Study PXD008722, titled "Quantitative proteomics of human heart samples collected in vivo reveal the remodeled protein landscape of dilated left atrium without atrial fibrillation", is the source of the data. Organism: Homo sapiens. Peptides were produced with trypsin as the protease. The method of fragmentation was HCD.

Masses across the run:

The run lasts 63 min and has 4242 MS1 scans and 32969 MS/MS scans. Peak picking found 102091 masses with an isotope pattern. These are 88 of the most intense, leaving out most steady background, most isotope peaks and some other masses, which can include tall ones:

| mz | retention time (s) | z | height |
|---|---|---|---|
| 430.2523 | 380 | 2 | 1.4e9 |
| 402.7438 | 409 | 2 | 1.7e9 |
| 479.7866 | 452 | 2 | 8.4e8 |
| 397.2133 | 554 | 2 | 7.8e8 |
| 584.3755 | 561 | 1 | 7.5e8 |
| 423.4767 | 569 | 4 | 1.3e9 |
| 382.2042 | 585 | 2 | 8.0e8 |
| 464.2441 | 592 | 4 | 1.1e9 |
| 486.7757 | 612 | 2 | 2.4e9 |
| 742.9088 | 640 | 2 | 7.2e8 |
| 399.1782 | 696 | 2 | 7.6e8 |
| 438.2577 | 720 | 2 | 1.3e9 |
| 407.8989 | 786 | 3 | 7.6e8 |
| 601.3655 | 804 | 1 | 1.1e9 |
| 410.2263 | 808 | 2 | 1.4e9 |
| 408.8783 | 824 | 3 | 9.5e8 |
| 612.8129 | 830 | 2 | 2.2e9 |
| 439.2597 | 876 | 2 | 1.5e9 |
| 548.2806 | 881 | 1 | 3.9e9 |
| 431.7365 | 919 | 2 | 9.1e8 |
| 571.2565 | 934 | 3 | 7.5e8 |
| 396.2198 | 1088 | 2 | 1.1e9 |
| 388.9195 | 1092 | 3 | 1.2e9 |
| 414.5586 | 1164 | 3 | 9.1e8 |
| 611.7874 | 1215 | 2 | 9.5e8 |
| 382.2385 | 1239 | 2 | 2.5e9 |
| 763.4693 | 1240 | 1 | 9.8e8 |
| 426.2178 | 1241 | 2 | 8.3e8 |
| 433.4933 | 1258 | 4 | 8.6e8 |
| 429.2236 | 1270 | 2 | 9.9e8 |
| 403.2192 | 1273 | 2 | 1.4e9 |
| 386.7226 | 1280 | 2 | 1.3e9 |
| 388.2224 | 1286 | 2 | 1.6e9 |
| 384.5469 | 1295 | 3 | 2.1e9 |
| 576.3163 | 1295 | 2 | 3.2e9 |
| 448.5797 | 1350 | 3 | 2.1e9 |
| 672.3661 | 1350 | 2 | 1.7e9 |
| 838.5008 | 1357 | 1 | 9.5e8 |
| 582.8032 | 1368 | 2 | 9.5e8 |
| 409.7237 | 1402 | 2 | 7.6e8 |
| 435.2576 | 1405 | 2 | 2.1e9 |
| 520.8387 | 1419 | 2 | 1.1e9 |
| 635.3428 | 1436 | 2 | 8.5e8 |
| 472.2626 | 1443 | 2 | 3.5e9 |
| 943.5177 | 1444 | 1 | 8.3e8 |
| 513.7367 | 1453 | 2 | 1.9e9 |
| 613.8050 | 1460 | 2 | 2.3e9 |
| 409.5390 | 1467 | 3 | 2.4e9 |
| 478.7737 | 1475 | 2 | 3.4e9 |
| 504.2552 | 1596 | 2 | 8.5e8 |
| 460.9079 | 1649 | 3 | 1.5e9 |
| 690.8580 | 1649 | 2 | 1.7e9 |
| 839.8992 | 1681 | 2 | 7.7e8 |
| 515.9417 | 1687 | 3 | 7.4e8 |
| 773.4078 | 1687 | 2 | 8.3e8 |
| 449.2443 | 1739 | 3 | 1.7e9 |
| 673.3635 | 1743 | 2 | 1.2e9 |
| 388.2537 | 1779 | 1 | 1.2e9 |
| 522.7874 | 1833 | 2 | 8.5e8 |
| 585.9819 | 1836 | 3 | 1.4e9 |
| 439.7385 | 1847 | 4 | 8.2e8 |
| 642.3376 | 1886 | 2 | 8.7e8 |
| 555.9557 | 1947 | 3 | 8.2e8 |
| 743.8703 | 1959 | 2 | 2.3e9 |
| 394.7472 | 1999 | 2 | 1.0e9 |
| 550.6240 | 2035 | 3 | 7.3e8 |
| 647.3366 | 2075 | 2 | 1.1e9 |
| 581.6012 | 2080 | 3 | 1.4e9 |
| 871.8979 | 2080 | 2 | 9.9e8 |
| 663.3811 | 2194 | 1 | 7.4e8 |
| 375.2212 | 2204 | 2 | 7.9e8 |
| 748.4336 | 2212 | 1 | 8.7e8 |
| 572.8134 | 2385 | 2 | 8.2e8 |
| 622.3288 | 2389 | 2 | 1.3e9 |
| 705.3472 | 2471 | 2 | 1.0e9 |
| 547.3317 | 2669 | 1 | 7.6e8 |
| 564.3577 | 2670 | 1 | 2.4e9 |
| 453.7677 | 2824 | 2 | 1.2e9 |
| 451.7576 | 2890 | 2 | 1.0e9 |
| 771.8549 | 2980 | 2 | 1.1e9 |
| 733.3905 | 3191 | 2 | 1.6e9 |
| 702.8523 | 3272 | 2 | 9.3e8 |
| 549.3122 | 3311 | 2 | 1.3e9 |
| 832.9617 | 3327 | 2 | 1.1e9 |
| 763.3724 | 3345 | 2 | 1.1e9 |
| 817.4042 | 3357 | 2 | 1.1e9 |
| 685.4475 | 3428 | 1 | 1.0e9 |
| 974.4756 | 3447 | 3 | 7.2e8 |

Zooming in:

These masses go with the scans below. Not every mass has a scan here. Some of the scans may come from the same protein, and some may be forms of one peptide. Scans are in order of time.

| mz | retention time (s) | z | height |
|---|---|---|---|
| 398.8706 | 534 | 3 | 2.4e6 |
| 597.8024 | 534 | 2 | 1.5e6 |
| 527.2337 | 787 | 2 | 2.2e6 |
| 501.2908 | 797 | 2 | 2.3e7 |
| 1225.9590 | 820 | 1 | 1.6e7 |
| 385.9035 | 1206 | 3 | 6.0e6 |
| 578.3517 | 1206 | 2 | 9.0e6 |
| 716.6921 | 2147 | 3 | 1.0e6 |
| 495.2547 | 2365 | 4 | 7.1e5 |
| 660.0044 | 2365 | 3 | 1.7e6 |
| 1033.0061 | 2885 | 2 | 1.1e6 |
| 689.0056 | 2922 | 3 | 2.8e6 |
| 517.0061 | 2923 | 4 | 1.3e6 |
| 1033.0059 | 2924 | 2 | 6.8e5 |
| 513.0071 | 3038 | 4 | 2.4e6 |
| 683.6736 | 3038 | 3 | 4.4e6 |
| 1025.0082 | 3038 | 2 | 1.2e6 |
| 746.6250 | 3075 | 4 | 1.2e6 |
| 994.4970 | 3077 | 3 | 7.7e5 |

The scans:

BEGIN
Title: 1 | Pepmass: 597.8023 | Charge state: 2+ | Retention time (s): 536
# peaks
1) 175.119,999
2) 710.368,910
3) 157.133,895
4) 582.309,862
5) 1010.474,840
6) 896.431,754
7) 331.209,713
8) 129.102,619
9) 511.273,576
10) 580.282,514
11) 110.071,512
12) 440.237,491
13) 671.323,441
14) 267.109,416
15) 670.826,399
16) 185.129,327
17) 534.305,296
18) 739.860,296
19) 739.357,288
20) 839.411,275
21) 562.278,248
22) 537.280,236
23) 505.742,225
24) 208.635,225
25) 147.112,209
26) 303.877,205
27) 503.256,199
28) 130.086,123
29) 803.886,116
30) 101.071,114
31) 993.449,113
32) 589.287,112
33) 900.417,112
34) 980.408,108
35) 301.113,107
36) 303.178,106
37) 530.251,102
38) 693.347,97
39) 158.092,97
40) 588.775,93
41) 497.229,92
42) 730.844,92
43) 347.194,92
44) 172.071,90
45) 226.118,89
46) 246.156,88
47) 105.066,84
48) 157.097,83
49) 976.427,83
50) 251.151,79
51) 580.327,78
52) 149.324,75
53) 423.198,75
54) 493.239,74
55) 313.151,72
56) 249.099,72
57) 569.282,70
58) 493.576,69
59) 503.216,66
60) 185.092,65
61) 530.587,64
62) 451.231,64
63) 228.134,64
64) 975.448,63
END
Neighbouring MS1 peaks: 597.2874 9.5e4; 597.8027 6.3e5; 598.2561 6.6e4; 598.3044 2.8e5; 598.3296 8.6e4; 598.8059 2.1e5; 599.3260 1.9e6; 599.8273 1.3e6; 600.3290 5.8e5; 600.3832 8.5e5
Fragment matches:
175.12  y1
246.16  y2
440.24  y4
511.27  y5
582.31  y6
710.37  y7
839.41  y8
896.43  y9
1010.47  y10
505.74  y10²⁺
562.28  y11²⁺
185.13  b2
158.09  y1-NH3
693.35  y7-NH3
993.45  y10-NH3
497.23  y10-NH3²⁺
157.13  a2
589.29  p-NH3²⁺
172.07  internal NG
228.13  internal LN
301.11  internal NGE
101.07  imm Q
110.07  imm H
Candidate: ALNGEQAAGHAR
Estimated confidence: 0.99

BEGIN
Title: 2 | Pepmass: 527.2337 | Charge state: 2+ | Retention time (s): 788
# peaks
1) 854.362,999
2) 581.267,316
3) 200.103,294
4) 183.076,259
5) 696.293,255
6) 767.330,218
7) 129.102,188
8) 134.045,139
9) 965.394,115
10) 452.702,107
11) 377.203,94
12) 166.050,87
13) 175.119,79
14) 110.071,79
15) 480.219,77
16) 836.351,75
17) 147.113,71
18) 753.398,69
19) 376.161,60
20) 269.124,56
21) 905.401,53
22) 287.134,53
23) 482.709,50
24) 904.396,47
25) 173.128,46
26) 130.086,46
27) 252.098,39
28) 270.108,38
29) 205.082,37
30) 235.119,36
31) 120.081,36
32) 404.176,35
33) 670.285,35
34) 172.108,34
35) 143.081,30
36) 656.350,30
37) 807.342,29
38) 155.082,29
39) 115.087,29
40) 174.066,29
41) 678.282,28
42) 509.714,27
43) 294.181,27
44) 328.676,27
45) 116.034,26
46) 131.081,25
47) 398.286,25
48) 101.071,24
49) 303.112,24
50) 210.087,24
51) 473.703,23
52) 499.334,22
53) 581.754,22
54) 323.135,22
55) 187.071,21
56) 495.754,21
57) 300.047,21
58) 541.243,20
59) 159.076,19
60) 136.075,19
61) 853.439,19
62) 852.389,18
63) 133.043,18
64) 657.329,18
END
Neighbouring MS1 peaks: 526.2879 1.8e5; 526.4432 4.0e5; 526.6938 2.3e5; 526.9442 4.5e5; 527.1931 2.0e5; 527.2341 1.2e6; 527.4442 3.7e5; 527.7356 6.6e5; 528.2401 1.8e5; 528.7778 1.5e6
Fragment matches:
175.12  y1
480.22  y3
581.27  y4
696.29  y5
767.33  y6
854.36  y7
200.10  b2
287.13  b3
376.16  y2-NH3
678.28  y5-H2O
836.35  y7-H2O
965.39  y8-NH3
482.71  y8-H2O²⁺
183.08  b2-NH3
269.12  b3-H2O
270.11  b3-NH3
172.11  a2
131.08  internal SA-CO
159.08  internal SA
187.07  internal AD
101.07  imm Q
Candidate: AQSADTSW[Dioxidation]R
Estimated confidence: 0.90

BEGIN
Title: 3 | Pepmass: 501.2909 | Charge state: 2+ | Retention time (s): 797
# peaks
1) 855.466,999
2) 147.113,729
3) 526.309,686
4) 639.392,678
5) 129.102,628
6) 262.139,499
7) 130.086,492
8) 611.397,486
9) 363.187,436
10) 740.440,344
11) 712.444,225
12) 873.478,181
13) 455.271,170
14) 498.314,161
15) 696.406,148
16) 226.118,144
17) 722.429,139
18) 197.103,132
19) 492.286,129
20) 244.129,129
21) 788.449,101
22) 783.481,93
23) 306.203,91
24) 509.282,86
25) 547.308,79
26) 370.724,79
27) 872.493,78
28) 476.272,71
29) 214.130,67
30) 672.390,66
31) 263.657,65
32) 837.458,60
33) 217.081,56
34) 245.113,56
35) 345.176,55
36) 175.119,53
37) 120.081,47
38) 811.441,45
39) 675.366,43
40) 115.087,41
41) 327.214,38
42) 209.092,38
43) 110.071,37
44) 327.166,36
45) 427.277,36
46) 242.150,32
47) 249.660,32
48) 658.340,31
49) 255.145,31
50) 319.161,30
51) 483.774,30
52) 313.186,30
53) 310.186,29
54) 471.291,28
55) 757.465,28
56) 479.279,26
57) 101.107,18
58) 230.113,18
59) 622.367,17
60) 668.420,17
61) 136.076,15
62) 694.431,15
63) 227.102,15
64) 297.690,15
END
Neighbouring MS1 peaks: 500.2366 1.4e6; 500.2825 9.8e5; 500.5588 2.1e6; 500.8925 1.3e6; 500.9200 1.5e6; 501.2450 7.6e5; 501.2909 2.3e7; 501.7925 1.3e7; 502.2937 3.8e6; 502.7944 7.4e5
Fragment matches:
147.11  y1
262.14  y2
363.19  y3
476.27  y4
547.31  y5
675.37  y6
788.45  y7
214.13  b2
327.21  b3
455.27  b4
526.31  b5
263.66  b5²⁺
639.39  b6
740.44  b7
370.72  b7²⁺
855.47  b8
129.10  y1-H2O
130.09  y1-NH3
244.13  y2-H2O
245.11  y2-NH3
345.18  y3-H2O
658.34  y6-NH3
197.10  b2-NH3
310.19  b3-NH3
509.28  b5-NH3
255.15  b5-NH3²⁺
622.37  b6-NH3
722.43  b7-H2O
837.46  b8-H2O
427.28  a4
498.31  a5
611.40  a6
712.44  a7
492.29  p-H2O²⁺
217.08  internal TD
242.15  internal LQ
313.19  internal LQA
101.11  imm K
Candidate: GRLQAITDK
Estimated confidence: 0.99

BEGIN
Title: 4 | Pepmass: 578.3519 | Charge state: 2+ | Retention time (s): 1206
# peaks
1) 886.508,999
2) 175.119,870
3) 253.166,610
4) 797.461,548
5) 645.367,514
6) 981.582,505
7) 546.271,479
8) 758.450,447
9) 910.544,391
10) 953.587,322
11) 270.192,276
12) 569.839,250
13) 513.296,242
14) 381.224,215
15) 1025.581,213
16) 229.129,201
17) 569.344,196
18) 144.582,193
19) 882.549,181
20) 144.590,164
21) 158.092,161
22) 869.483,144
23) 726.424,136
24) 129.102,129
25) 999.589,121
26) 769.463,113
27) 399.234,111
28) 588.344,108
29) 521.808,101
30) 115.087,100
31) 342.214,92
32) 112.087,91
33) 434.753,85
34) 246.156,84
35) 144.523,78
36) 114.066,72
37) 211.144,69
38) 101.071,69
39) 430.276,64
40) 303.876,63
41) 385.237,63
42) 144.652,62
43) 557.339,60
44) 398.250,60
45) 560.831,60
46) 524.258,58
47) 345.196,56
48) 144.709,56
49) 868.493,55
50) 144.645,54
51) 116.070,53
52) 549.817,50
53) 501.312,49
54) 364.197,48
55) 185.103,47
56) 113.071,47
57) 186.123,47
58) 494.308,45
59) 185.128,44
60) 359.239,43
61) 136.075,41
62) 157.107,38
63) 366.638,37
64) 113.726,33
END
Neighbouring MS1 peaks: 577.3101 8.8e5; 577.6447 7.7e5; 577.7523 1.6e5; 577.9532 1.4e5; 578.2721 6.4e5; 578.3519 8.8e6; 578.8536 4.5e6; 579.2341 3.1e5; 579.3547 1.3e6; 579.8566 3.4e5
Fragment matches:
175.12  y1
246.16  y2
359.24  y3
430.28  y4
501.31  y5
588.34  y6
645.37  y7
758.45  y8
886.51  y9
521.81  y10²⁺
270.19  b2
398.25  b3
726.42  b7
797.46  b8
399.23  b8²⁺
910.54  b9
981.58  b10
157.11  y1-H2O
158.09  y1-NH3
229.13  y2-NH3
342.21  y3-NH3
868.49  y9-H2O
869.48  y9-NH3
434.75  y9-H2O²⁺
1025.58  y10-NH3
513.30  y10-NH3²⁺
253.17  b2-NH3
381.22  b3-NH3
494.31  b4-NH3
769.46  a8
882.55  a9
953.59  a10
569.34  p-H2O²⁺
569.84  p-NH3²⁺
185.13  internal AL
101.07  imm Q
112.09  imm R-NH3
Candidate: IRQLGSAALAR
Estimated confidence: 0.99

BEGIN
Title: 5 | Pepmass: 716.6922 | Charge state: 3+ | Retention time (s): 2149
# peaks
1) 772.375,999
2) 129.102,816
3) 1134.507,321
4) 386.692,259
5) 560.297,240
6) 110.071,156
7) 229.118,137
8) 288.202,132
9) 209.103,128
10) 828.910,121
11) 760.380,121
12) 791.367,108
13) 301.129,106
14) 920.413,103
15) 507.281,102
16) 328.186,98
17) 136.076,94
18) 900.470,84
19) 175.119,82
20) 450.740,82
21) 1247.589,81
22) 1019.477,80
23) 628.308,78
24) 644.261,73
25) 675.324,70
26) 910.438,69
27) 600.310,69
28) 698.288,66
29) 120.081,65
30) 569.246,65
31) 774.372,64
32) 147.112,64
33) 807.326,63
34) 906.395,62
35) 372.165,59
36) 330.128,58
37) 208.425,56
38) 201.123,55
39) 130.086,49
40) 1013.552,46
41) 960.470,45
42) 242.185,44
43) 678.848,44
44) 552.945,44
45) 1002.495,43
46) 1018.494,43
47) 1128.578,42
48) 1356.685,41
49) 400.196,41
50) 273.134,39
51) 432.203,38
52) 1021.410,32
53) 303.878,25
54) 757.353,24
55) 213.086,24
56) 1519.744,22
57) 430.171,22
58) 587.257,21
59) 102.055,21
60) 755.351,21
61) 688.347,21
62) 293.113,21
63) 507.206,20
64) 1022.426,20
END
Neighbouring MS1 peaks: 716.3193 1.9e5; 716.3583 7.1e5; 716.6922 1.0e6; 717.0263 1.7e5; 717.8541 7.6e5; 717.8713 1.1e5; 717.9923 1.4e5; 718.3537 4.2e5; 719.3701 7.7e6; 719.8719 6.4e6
Fragment matches:
175.12  y1
432.20  y3
560.30  y4
675.32  y5
772.38  y6
386.69  y6²⁺
900.47  y7
450.74  y7²⁺
1013.55  y8
507.28  y8²⁺
1128.58  y9
1356.69  y11
678.85  y11²⁺
1519.74  y12
760.38  y12²⁺
828.91  y13²⁺
910.44  y14²⁺
229.12  b2
328.19  b3
628.31  b5
791.37  b6
920.41  b7
1019.48  b8
1134.51  b9
1247.59  b10
688.35  b11²⁺
755.35  y6-NH3
201.12  a2
600.31  a5
213.09  internal PD
242.19  internal IK
273.13  internal YH-CO
293.11  internal YE
301.13  internal YH
400.20  internal VYH
430.17  internal HYE
507.21  internal YEVD
102.06  imm E
110.07  imm H
136.08  imm Y
Candidate: IDVYHYEVDIKPDKC[Carbamidomethyl]PR via the M+1 peak
Estimated confidence: 0.99

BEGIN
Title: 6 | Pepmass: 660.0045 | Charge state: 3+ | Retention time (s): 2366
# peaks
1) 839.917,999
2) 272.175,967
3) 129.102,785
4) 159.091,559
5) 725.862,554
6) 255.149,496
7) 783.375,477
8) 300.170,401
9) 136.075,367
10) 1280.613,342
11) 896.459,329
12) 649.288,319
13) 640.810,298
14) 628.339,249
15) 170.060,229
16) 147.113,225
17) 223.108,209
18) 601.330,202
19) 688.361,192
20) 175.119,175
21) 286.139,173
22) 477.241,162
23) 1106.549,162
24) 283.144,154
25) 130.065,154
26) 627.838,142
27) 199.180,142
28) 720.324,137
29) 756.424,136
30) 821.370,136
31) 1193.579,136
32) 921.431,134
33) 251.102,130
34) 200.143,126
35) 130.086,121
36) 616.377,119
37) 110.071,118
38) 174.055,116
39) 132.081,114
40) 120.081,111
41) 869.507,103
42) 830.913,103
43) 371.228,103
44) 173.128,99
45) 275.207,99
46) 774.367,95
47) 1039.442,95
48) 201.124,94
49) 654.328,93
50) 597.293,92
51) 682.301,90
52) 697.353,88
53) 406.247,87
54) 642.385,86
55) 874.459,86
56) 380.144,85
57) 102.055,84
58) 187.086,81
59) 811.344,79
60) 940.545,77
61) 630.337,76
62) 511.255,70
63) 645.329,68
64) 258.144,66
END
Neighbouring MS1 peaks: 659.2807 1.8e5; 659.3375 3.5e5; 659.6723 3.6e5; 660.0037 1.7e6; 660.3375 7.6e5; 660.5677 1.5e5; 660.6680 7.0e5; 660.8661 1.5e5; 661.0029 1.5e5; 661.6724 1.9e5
Fragment matches:
147.11  y1
275.21  y2
406.25  y3
921.43  y7
1106.55  y9
1193.58  y10
597.29  y10²⁺
1280.61  y11
640.81  y11²⁺
697.35  y12²⁺
725.86  y13²⁺
783.38  y14²⁺
839.92  y15²⁺
896.46  y16²⁺
300.17  b2
129.10  y1-H2O
130.09  y1-NH3
830.91  y15-H2O²⁺
272.18  a2
654.33  p-NH3³⁺
173.13  internal IS-CO
201.12  internal IS
258.14  internal KE
286.14  internal LDG
102.06  imm E
159.09  imm W
Candidate: WLLDGISSGKEQEEMKK
Estimated confidence: 0.99

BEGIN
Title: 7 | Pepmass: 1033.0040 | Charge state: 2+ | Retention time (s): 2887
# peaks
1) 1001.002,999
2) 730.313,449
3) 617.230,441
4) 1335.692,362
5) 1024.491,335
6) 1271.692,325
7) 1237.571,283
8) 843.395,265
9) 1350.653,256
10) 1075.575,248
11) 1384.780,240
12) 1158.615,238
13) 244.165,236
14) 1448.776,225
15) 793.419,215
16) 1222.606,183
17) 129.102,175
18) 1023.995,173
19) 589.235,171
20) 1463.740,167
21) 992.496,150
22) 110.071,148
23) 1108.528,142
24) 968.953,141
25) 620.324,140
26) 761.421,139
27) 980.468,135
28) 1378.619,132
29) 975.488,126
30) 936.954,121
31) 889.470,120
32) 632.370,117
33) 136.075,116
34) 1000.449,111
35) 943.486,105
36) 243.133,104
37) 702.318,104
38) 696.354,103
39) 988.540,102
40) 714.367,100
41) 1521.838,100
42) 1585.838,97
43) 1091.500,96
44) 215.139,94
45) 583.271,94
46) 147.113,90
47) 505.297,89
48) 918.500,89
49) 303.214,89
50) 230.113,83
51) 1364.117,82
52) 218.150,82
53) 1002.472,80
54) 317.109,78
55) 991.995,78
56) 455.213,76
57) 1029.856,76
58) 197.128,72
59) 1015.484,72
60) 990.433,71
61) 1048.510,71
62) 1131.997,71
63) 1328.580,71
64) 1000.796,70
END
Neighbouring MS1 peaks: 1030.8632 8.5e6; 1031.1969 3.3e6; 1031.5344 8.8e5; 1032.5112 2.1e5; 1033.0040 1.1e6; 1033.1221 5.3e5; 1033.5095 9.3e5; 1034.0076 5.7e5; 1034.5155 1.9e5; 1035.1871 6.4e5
Fragment matches:
147.11  y1
303.21  y2
632.37  y5
761.42  y6
889.47  y7
988.54  y8
1075.58  y9
1222.61  y10
1335.69  y11
1448.78  y12
1585.84  y13
793.42  y13²⁺
975.49  y16²⁺
317.11  b3
617.23  b5
730.31  b6
843.40  b7
990.43  b8
129.10  y1-H2O
1158.62  y10-CH4SO
1271.69  y11-CH4SO
1384.78  y12-CH4SO
1521.84  y13-CH4SO
943.49  y16-CH4SO²⁺
589.24  a5
702.32  a6
1001.00  p-CH4SO²⁺
1024.00  p-H2O²⁺
1024.49  p-NH3²⁺
215.14  internal LE-CO
243.13  internal LE
110.07  imm H
136.08  imm Y
Candidate: DSNYHLLM[Oxidation]SVQESLERK
Estimated confidence: 0.99

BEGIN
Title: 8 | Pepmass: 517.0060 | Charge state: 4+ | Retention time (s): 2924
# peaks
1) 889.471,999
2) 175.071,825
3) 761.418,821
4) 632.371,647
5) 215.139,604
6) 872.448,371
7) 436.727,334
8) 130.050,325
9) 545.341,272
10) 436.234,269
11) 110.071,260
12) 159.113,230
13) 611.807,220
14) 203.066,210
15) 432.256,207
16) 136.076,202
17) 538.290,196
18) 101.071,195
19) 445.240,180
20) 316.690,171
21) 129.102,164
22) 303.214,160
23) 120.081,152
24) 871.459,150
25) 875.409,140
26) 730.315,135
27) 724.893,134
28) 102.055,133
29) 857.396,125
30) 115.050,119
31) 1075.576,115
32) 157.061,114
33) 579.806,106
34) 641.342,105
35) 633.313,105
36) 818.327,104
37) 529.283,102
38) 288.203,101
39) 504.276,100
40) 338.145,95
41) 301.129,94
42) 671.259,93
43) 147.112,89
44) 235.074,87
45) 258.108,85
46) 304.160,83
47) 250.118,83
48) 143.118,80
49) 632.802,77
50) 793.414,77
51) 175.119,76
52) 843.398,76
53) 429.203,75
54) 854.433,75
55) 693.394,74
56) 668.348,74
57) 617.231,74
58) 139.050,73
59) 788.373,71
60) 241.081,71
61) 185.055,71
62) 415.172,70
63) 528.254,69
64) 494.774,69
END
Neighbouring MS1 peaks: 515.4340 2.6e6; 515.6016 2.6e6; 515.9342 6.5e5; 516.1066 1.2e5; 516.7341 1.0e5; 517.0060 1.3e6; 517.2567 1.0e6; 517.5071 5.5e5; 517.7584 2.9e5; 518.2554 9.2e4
Same neutral mass as scan 7, in a different charge state. Shared peaks include that scan's b7, y1, y2, y5, y6, y7, y9 and y13²⁺.
Fragment matches:
147.11  y1
303.21  y2
432.26  y3
545.34  y4
632.37  y5
316.69  y5²⁺
761.42  y6
889.47  y7
445.24  y7²⁺
494.77  y8²⁺
1075.58  y9
538.29  y9²⁺
611.81  y10²⁺
668.35  y11²⁺
724.89  y12²⁺
793.41  y13²⁺
529.28  y13³⁺
203.07  b2
617.23  b5
730.32  b6
843.40  b7
129.10  y1-H2O
871.46  y7-H2O
872.45  y7-NH3
436.23  y7-H2O²⁺
436.73  y7-NH3²⁺
579.81  y10-CH4SO²⁺
185.06  b2-H2O
175.07  a2
235.07  internal M[Oxidation]S
258.11  internal QE
301.13  internal YH
415.17  internal NYH
528.25  internal NYHL
101.07  imm Q
102.06  imm E
110.07  imm H
136.08  imm Y
Candidate: DSNYHLLM[Oxidation]SVQESLERK
Estimated confidence: 0.99

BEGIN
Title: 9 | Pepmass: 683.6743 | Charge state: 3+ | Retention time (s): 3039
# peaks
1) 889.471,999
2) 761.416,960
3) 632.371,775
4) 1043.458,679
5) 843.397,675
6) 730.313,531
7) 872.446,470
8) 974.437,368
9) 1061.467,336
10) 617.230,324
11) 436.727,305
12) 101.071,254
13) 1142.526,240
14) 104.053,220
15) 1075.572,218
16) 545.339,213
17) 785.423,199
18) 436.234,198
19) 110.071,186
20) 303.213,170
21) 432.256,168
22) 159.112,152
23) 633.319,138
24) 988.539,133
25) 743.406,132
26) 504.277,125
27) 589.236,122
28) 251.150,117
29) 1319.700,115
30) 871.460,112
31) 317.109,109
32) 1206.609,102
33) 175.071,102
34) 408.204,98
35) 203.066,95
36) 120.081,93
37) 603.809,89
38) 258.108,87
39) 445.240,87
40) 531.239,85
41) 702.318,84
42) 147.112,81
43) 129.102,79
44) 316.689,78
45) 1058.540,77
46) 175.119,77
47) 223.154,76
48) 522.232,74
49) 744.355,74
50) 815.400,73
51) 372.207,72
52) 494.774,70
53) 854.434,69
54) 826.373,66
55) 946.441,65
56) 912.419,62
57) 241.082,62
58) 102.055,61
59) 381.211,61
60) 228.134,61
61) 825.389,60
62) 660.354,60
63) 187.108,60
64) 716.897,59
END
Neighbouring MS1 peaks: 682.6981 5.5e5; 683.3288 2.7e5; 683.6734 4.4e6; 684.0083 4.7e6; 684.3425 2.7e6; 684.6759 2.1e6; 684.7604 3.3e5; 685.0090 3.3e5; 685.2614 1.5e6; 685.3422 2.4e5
Compared with scan 7, the neutral mass is about 15.99 Da lighter. Recurring here: that scan's b7, y1, y2, y5, y6, y7, y8 and y9. Shifted by that mass, divided by the ion's charge: scan 7's b8 to 974.44, y10 to 1206.61, y11 to 1319.70, y13²⁺ to 785.42.
Fragment matches:
147.11  y1
303.21  y2
432.26  y3
545.34  y4
632.37  y5
316.69  y5²⁺
761.42  y6
381.21  y6²⁺
889.47  y7
445.24  y7²⁺
988.54  y8
494.77  y8²⁺
1075.57  y9
1206.61  y10
603.81  y10²⁺
1319.70  y11
660.35  y11²⁺
716.90  y12²⁺
785.42  y13²⁺
203.07  b2
317.11  b3
617.23  b5
730.31  b6
843.40  b7
974.44  b8
1061.47  b9
531.24  b9²⁺
129.10  y1-H2O
743.41  y6-H2O
372.21  y6-H2O²⁺
871.46  y7-H2O
872.45  y7-NH3
436.23  y7-H2O²⁺
436.73  y7-NH3²⁺
1058.54  y9-NH3
825.39  b7-H2O
826.37  b7-NH3
1043.46  b9-H2O
522.23  b9-H2O²⁺
1142.53  b10-H2O
175.07  a2
589.24  a5
702.32  a6
815.40  a7
946.44  a8
159.11  internal SV-CO
187.11  internal SV
223.15  internal HL-CO
228.13  internal VQ
251.15  internal HL
258.11  internal QE
101.07  imm Q
102.06  imm E
104.05  imm M
110.07  imm H
Candidate: DSNYHLLMSVQESLERK
Estimated confidence: 0.99

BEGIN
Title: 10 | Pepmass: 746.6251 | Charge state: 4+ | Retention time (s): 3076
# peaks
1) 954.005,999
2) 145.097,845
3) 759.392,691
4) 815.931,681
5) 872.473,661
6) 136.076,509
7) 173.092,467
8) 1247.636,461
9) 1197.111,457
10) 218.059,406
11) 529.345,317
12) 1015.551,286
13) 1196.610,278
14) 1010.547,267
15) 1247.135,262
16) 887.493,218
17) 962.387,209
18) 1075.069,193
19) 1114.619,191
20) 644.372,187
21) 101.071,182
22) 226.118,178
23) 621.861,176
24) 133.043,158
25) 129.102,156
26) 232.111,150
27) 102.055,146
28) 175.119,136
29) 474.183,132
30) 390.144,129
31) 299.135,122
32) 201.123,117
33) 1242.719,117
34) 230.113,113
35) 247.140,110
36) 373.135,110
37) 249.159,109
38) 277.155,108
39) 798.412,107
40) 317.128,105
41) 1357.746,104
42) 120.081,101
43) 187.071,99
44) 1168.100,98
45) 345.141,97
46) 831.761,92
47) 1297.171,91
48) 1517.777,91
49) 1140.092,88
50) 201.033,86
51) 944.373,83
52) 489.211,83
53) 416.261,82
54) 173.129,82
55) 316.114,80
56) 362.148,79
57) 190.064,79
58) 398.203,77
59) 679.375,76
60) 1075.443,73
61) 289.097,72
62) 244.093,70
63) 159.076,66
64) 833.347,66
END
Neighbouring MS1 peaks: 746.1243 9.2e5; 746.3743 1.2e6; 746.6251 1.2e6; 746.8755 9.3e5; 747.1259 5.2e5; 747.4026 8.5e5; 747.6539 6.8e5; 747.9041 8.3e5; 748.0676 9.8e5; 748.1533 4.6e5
Fragment matches:
175.12  y1
416.26  y3
529.35  y4
644.37  y5
759.39  y6
887.49  y7
1015.55  y8
1114.62  y9
1242.72  y10
621.86  y10²⁺
1357.75  y11
679.38  y11²⁺
1517.78  y12
815.93  y13²⁺
872.47  y14²⁺
954.01  y15²⁺
1010.55  y16²⁺
1075.07  y17²⁺
1168.10  y19²⁺
1196.61  y20²⁺
1247.14  y21²⁺
831.76  y21³⁺
173.09  b2
230.11  b3
390.14  b4
489.21  b5
833.35  b9
962.39  b10
944.37  b10-H2O
145.10  a2
362.15  a4
159.08  internal TG
173.13  internal VT-CO
187.07  internal GE
190.06  internal GC[Carbamidomethyl]-CO
201.12  internal VT
218.06  internal GC[Carbamidomethyl]
244.09  internal GGE
249.16  internal IY-CO
277.16  internal IY
289.10  internal AGC[Carbamidomethyl]
316.11  internal GEE
317.13  internal GC[Carbamidomethyl]V
345.14  internal TGGE
373.14  internal GGEE
101.07  imm Q
102.06  imm E
133.04  imm C(cam)
136.08  imm Y
1197.11  y20²⁺ isotope
1247.64  y21²⁺ isotope
Candidate: TAGC[Carbamidomethyl]VTGGEEIYLLC[Carbamidomethyl]DKVQKDDIQIR via the M+2 peak
Estimated confidence: 0.99

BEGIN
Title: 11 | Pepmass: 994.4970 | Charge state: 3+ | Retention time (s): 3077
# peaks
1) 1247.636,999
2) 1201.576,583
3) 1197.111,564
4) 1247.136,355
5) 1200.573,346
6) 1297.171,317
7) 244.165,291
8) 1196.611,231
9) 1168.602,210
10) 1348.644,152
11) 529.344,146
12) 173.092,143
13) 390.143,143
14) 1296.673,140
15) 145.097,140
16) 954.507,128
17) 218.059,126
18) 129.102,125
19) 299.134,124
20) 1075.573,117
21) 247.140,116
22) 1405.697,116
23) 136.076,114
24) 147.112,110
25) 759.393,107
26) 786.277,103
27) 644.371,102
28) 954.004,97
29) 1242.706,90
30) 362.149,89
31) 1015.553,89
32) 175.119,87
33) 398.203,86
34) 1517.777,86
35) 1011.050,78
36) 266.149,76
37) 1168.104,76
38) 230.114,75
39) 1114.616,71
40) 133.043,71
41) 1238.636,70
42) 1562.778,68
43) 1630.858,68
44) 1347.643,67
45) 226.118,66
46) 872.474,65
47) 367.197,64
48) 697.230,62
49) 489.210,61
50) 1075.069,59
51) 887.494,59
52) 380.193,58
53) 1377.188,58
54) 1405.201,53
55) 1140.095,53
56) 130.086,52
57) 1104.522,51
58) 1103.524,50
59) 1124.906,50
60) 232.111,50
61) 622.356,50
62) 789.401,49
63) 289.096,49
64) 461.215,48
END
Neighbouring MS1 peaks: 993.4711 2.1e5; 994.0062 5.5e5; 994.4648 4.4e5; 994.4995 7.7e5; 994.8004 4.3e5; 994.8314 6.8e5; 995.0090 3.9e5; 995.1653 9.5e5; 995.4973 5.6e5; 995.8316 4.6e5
Fragment matches:
175.12  y1
529.34  y4
644.37  y5
759.39  y6
887.49  y7
1015.55  y8
1114.62  y9
1242.71  y10
1517.78  y12
1630.86  y13
872.47  y14²⁺
954.00  y15²⁺
1075.07  y17²⁺
1168.10  y19²⁺
1196.61  y20²⁺
1247.14  y21²⁺
1296.67  y22²⁺
1405.20  y24²⁺
173.09  b2
230.11  b3
390.14  b4
489.21  b5
1347.64  b24²⁺
1238.64  y21-NH3²⁺
1103.52  b20-NH3²⁺
145.10  a2
362.15  a4
461.22  a5
289.10  internal AGC[Carbamidomethyl]
133.04  imm C(cam)
136.08  imm Y
954.51  y15²⁺ isotope
1075.57  y17²⁺ isotope
1168.60  y19²⁺ isotope
1197.11  y20²⁺ isotope
1247.64  y21²⁺ isotope
1297.17  y22²⁺ isotope
1405.70  y24²⁺ isotope
Candidate: TAGC[Carbamidomethyl]VTGGEEIYLLC[Carbamidomethyl]DKVQKDDIQIR
Estimated confidence: 0.99

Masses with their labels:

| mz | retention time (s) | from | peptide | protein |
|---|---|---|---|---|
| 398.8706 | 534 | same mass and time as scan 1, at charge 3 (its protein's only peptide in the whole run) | ALNGEQAAGHAR | SIPA1 (rests on one peptide) |
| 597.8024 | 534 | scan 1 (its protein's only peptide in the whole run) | ALNGEQAAGHAR | SIPA1 (rests on one peptide) |
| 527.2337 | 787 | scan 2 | AQSADTSW[Dioxidation]R | NES |
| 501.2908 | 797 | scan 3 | GRLQAITDK | PALMD |
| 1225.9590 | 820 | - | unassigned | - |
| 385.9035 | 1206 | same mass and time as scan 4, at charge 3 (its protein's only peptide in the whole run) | IRQLGSAALAR | ARFGAP2 (rests on one peptide) |
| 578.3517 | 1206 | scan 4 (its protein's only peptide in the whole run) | IRQLGSAALAR | ARFGAP2 (rests on one peptide) |
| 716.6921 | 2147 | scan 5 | IDVYHYEVDIKPDKC[Carbamidomethyl]PR via the M+1 peak | AGO1 |
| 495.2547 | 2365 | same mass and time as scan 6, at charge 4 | WLLDGISSGKEQEEMKK | PALMD |
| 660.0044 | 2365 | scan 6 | WLLDGISSGKEQEEMKK | PALMD |
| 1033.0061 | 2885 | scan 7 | DSNYHLLM[Oxidation]SVQESLERK | GLUD1 |
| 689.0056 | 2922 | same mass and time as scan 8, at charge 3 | DSNYHLLM[Oxidation]SVQESLERK | GLUD1 |
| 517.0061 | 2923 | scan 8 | DSNYHLLM[Oxidation]SVQESLERK | GLUD1 |
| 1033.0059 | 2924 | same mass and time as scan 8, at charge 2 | DSNYHLLM[Oxidation]SVQESLERK | GLUD1 |
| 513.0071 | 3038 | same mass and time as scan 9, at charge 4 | DSNYHLLMSVQESLERK | GLUD1 |
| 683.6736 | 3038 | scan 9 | DSNYHLLMSVQESLERK | GLUD1 |
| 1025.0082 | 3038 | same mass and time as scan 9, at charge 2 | DSNYHLLMSVQESLERK | GLUD1 |
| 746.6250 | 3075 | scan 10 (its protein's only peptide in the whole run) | TAGC[Carbamidomethyl]VTGGEEIYLLC[Carbamidomethyl]DKVQKDDIQIR via the M+2 peak | NFKB1 (rests on one peptide) |
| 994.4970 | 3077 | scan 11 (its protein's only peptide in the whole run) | TAGC[Carbamidomethyl]VTGGEEIYLLC[Carbamidomethyl]DKVQKDDIQIR | NFKB1 (rests on one peptide) |

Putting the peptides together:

- Scans 3 and 6: 2 peptides of Palmdelphin (PALMD, Q9NP74). These scans cover residues 9-17 and 50-66 of its 551 residues.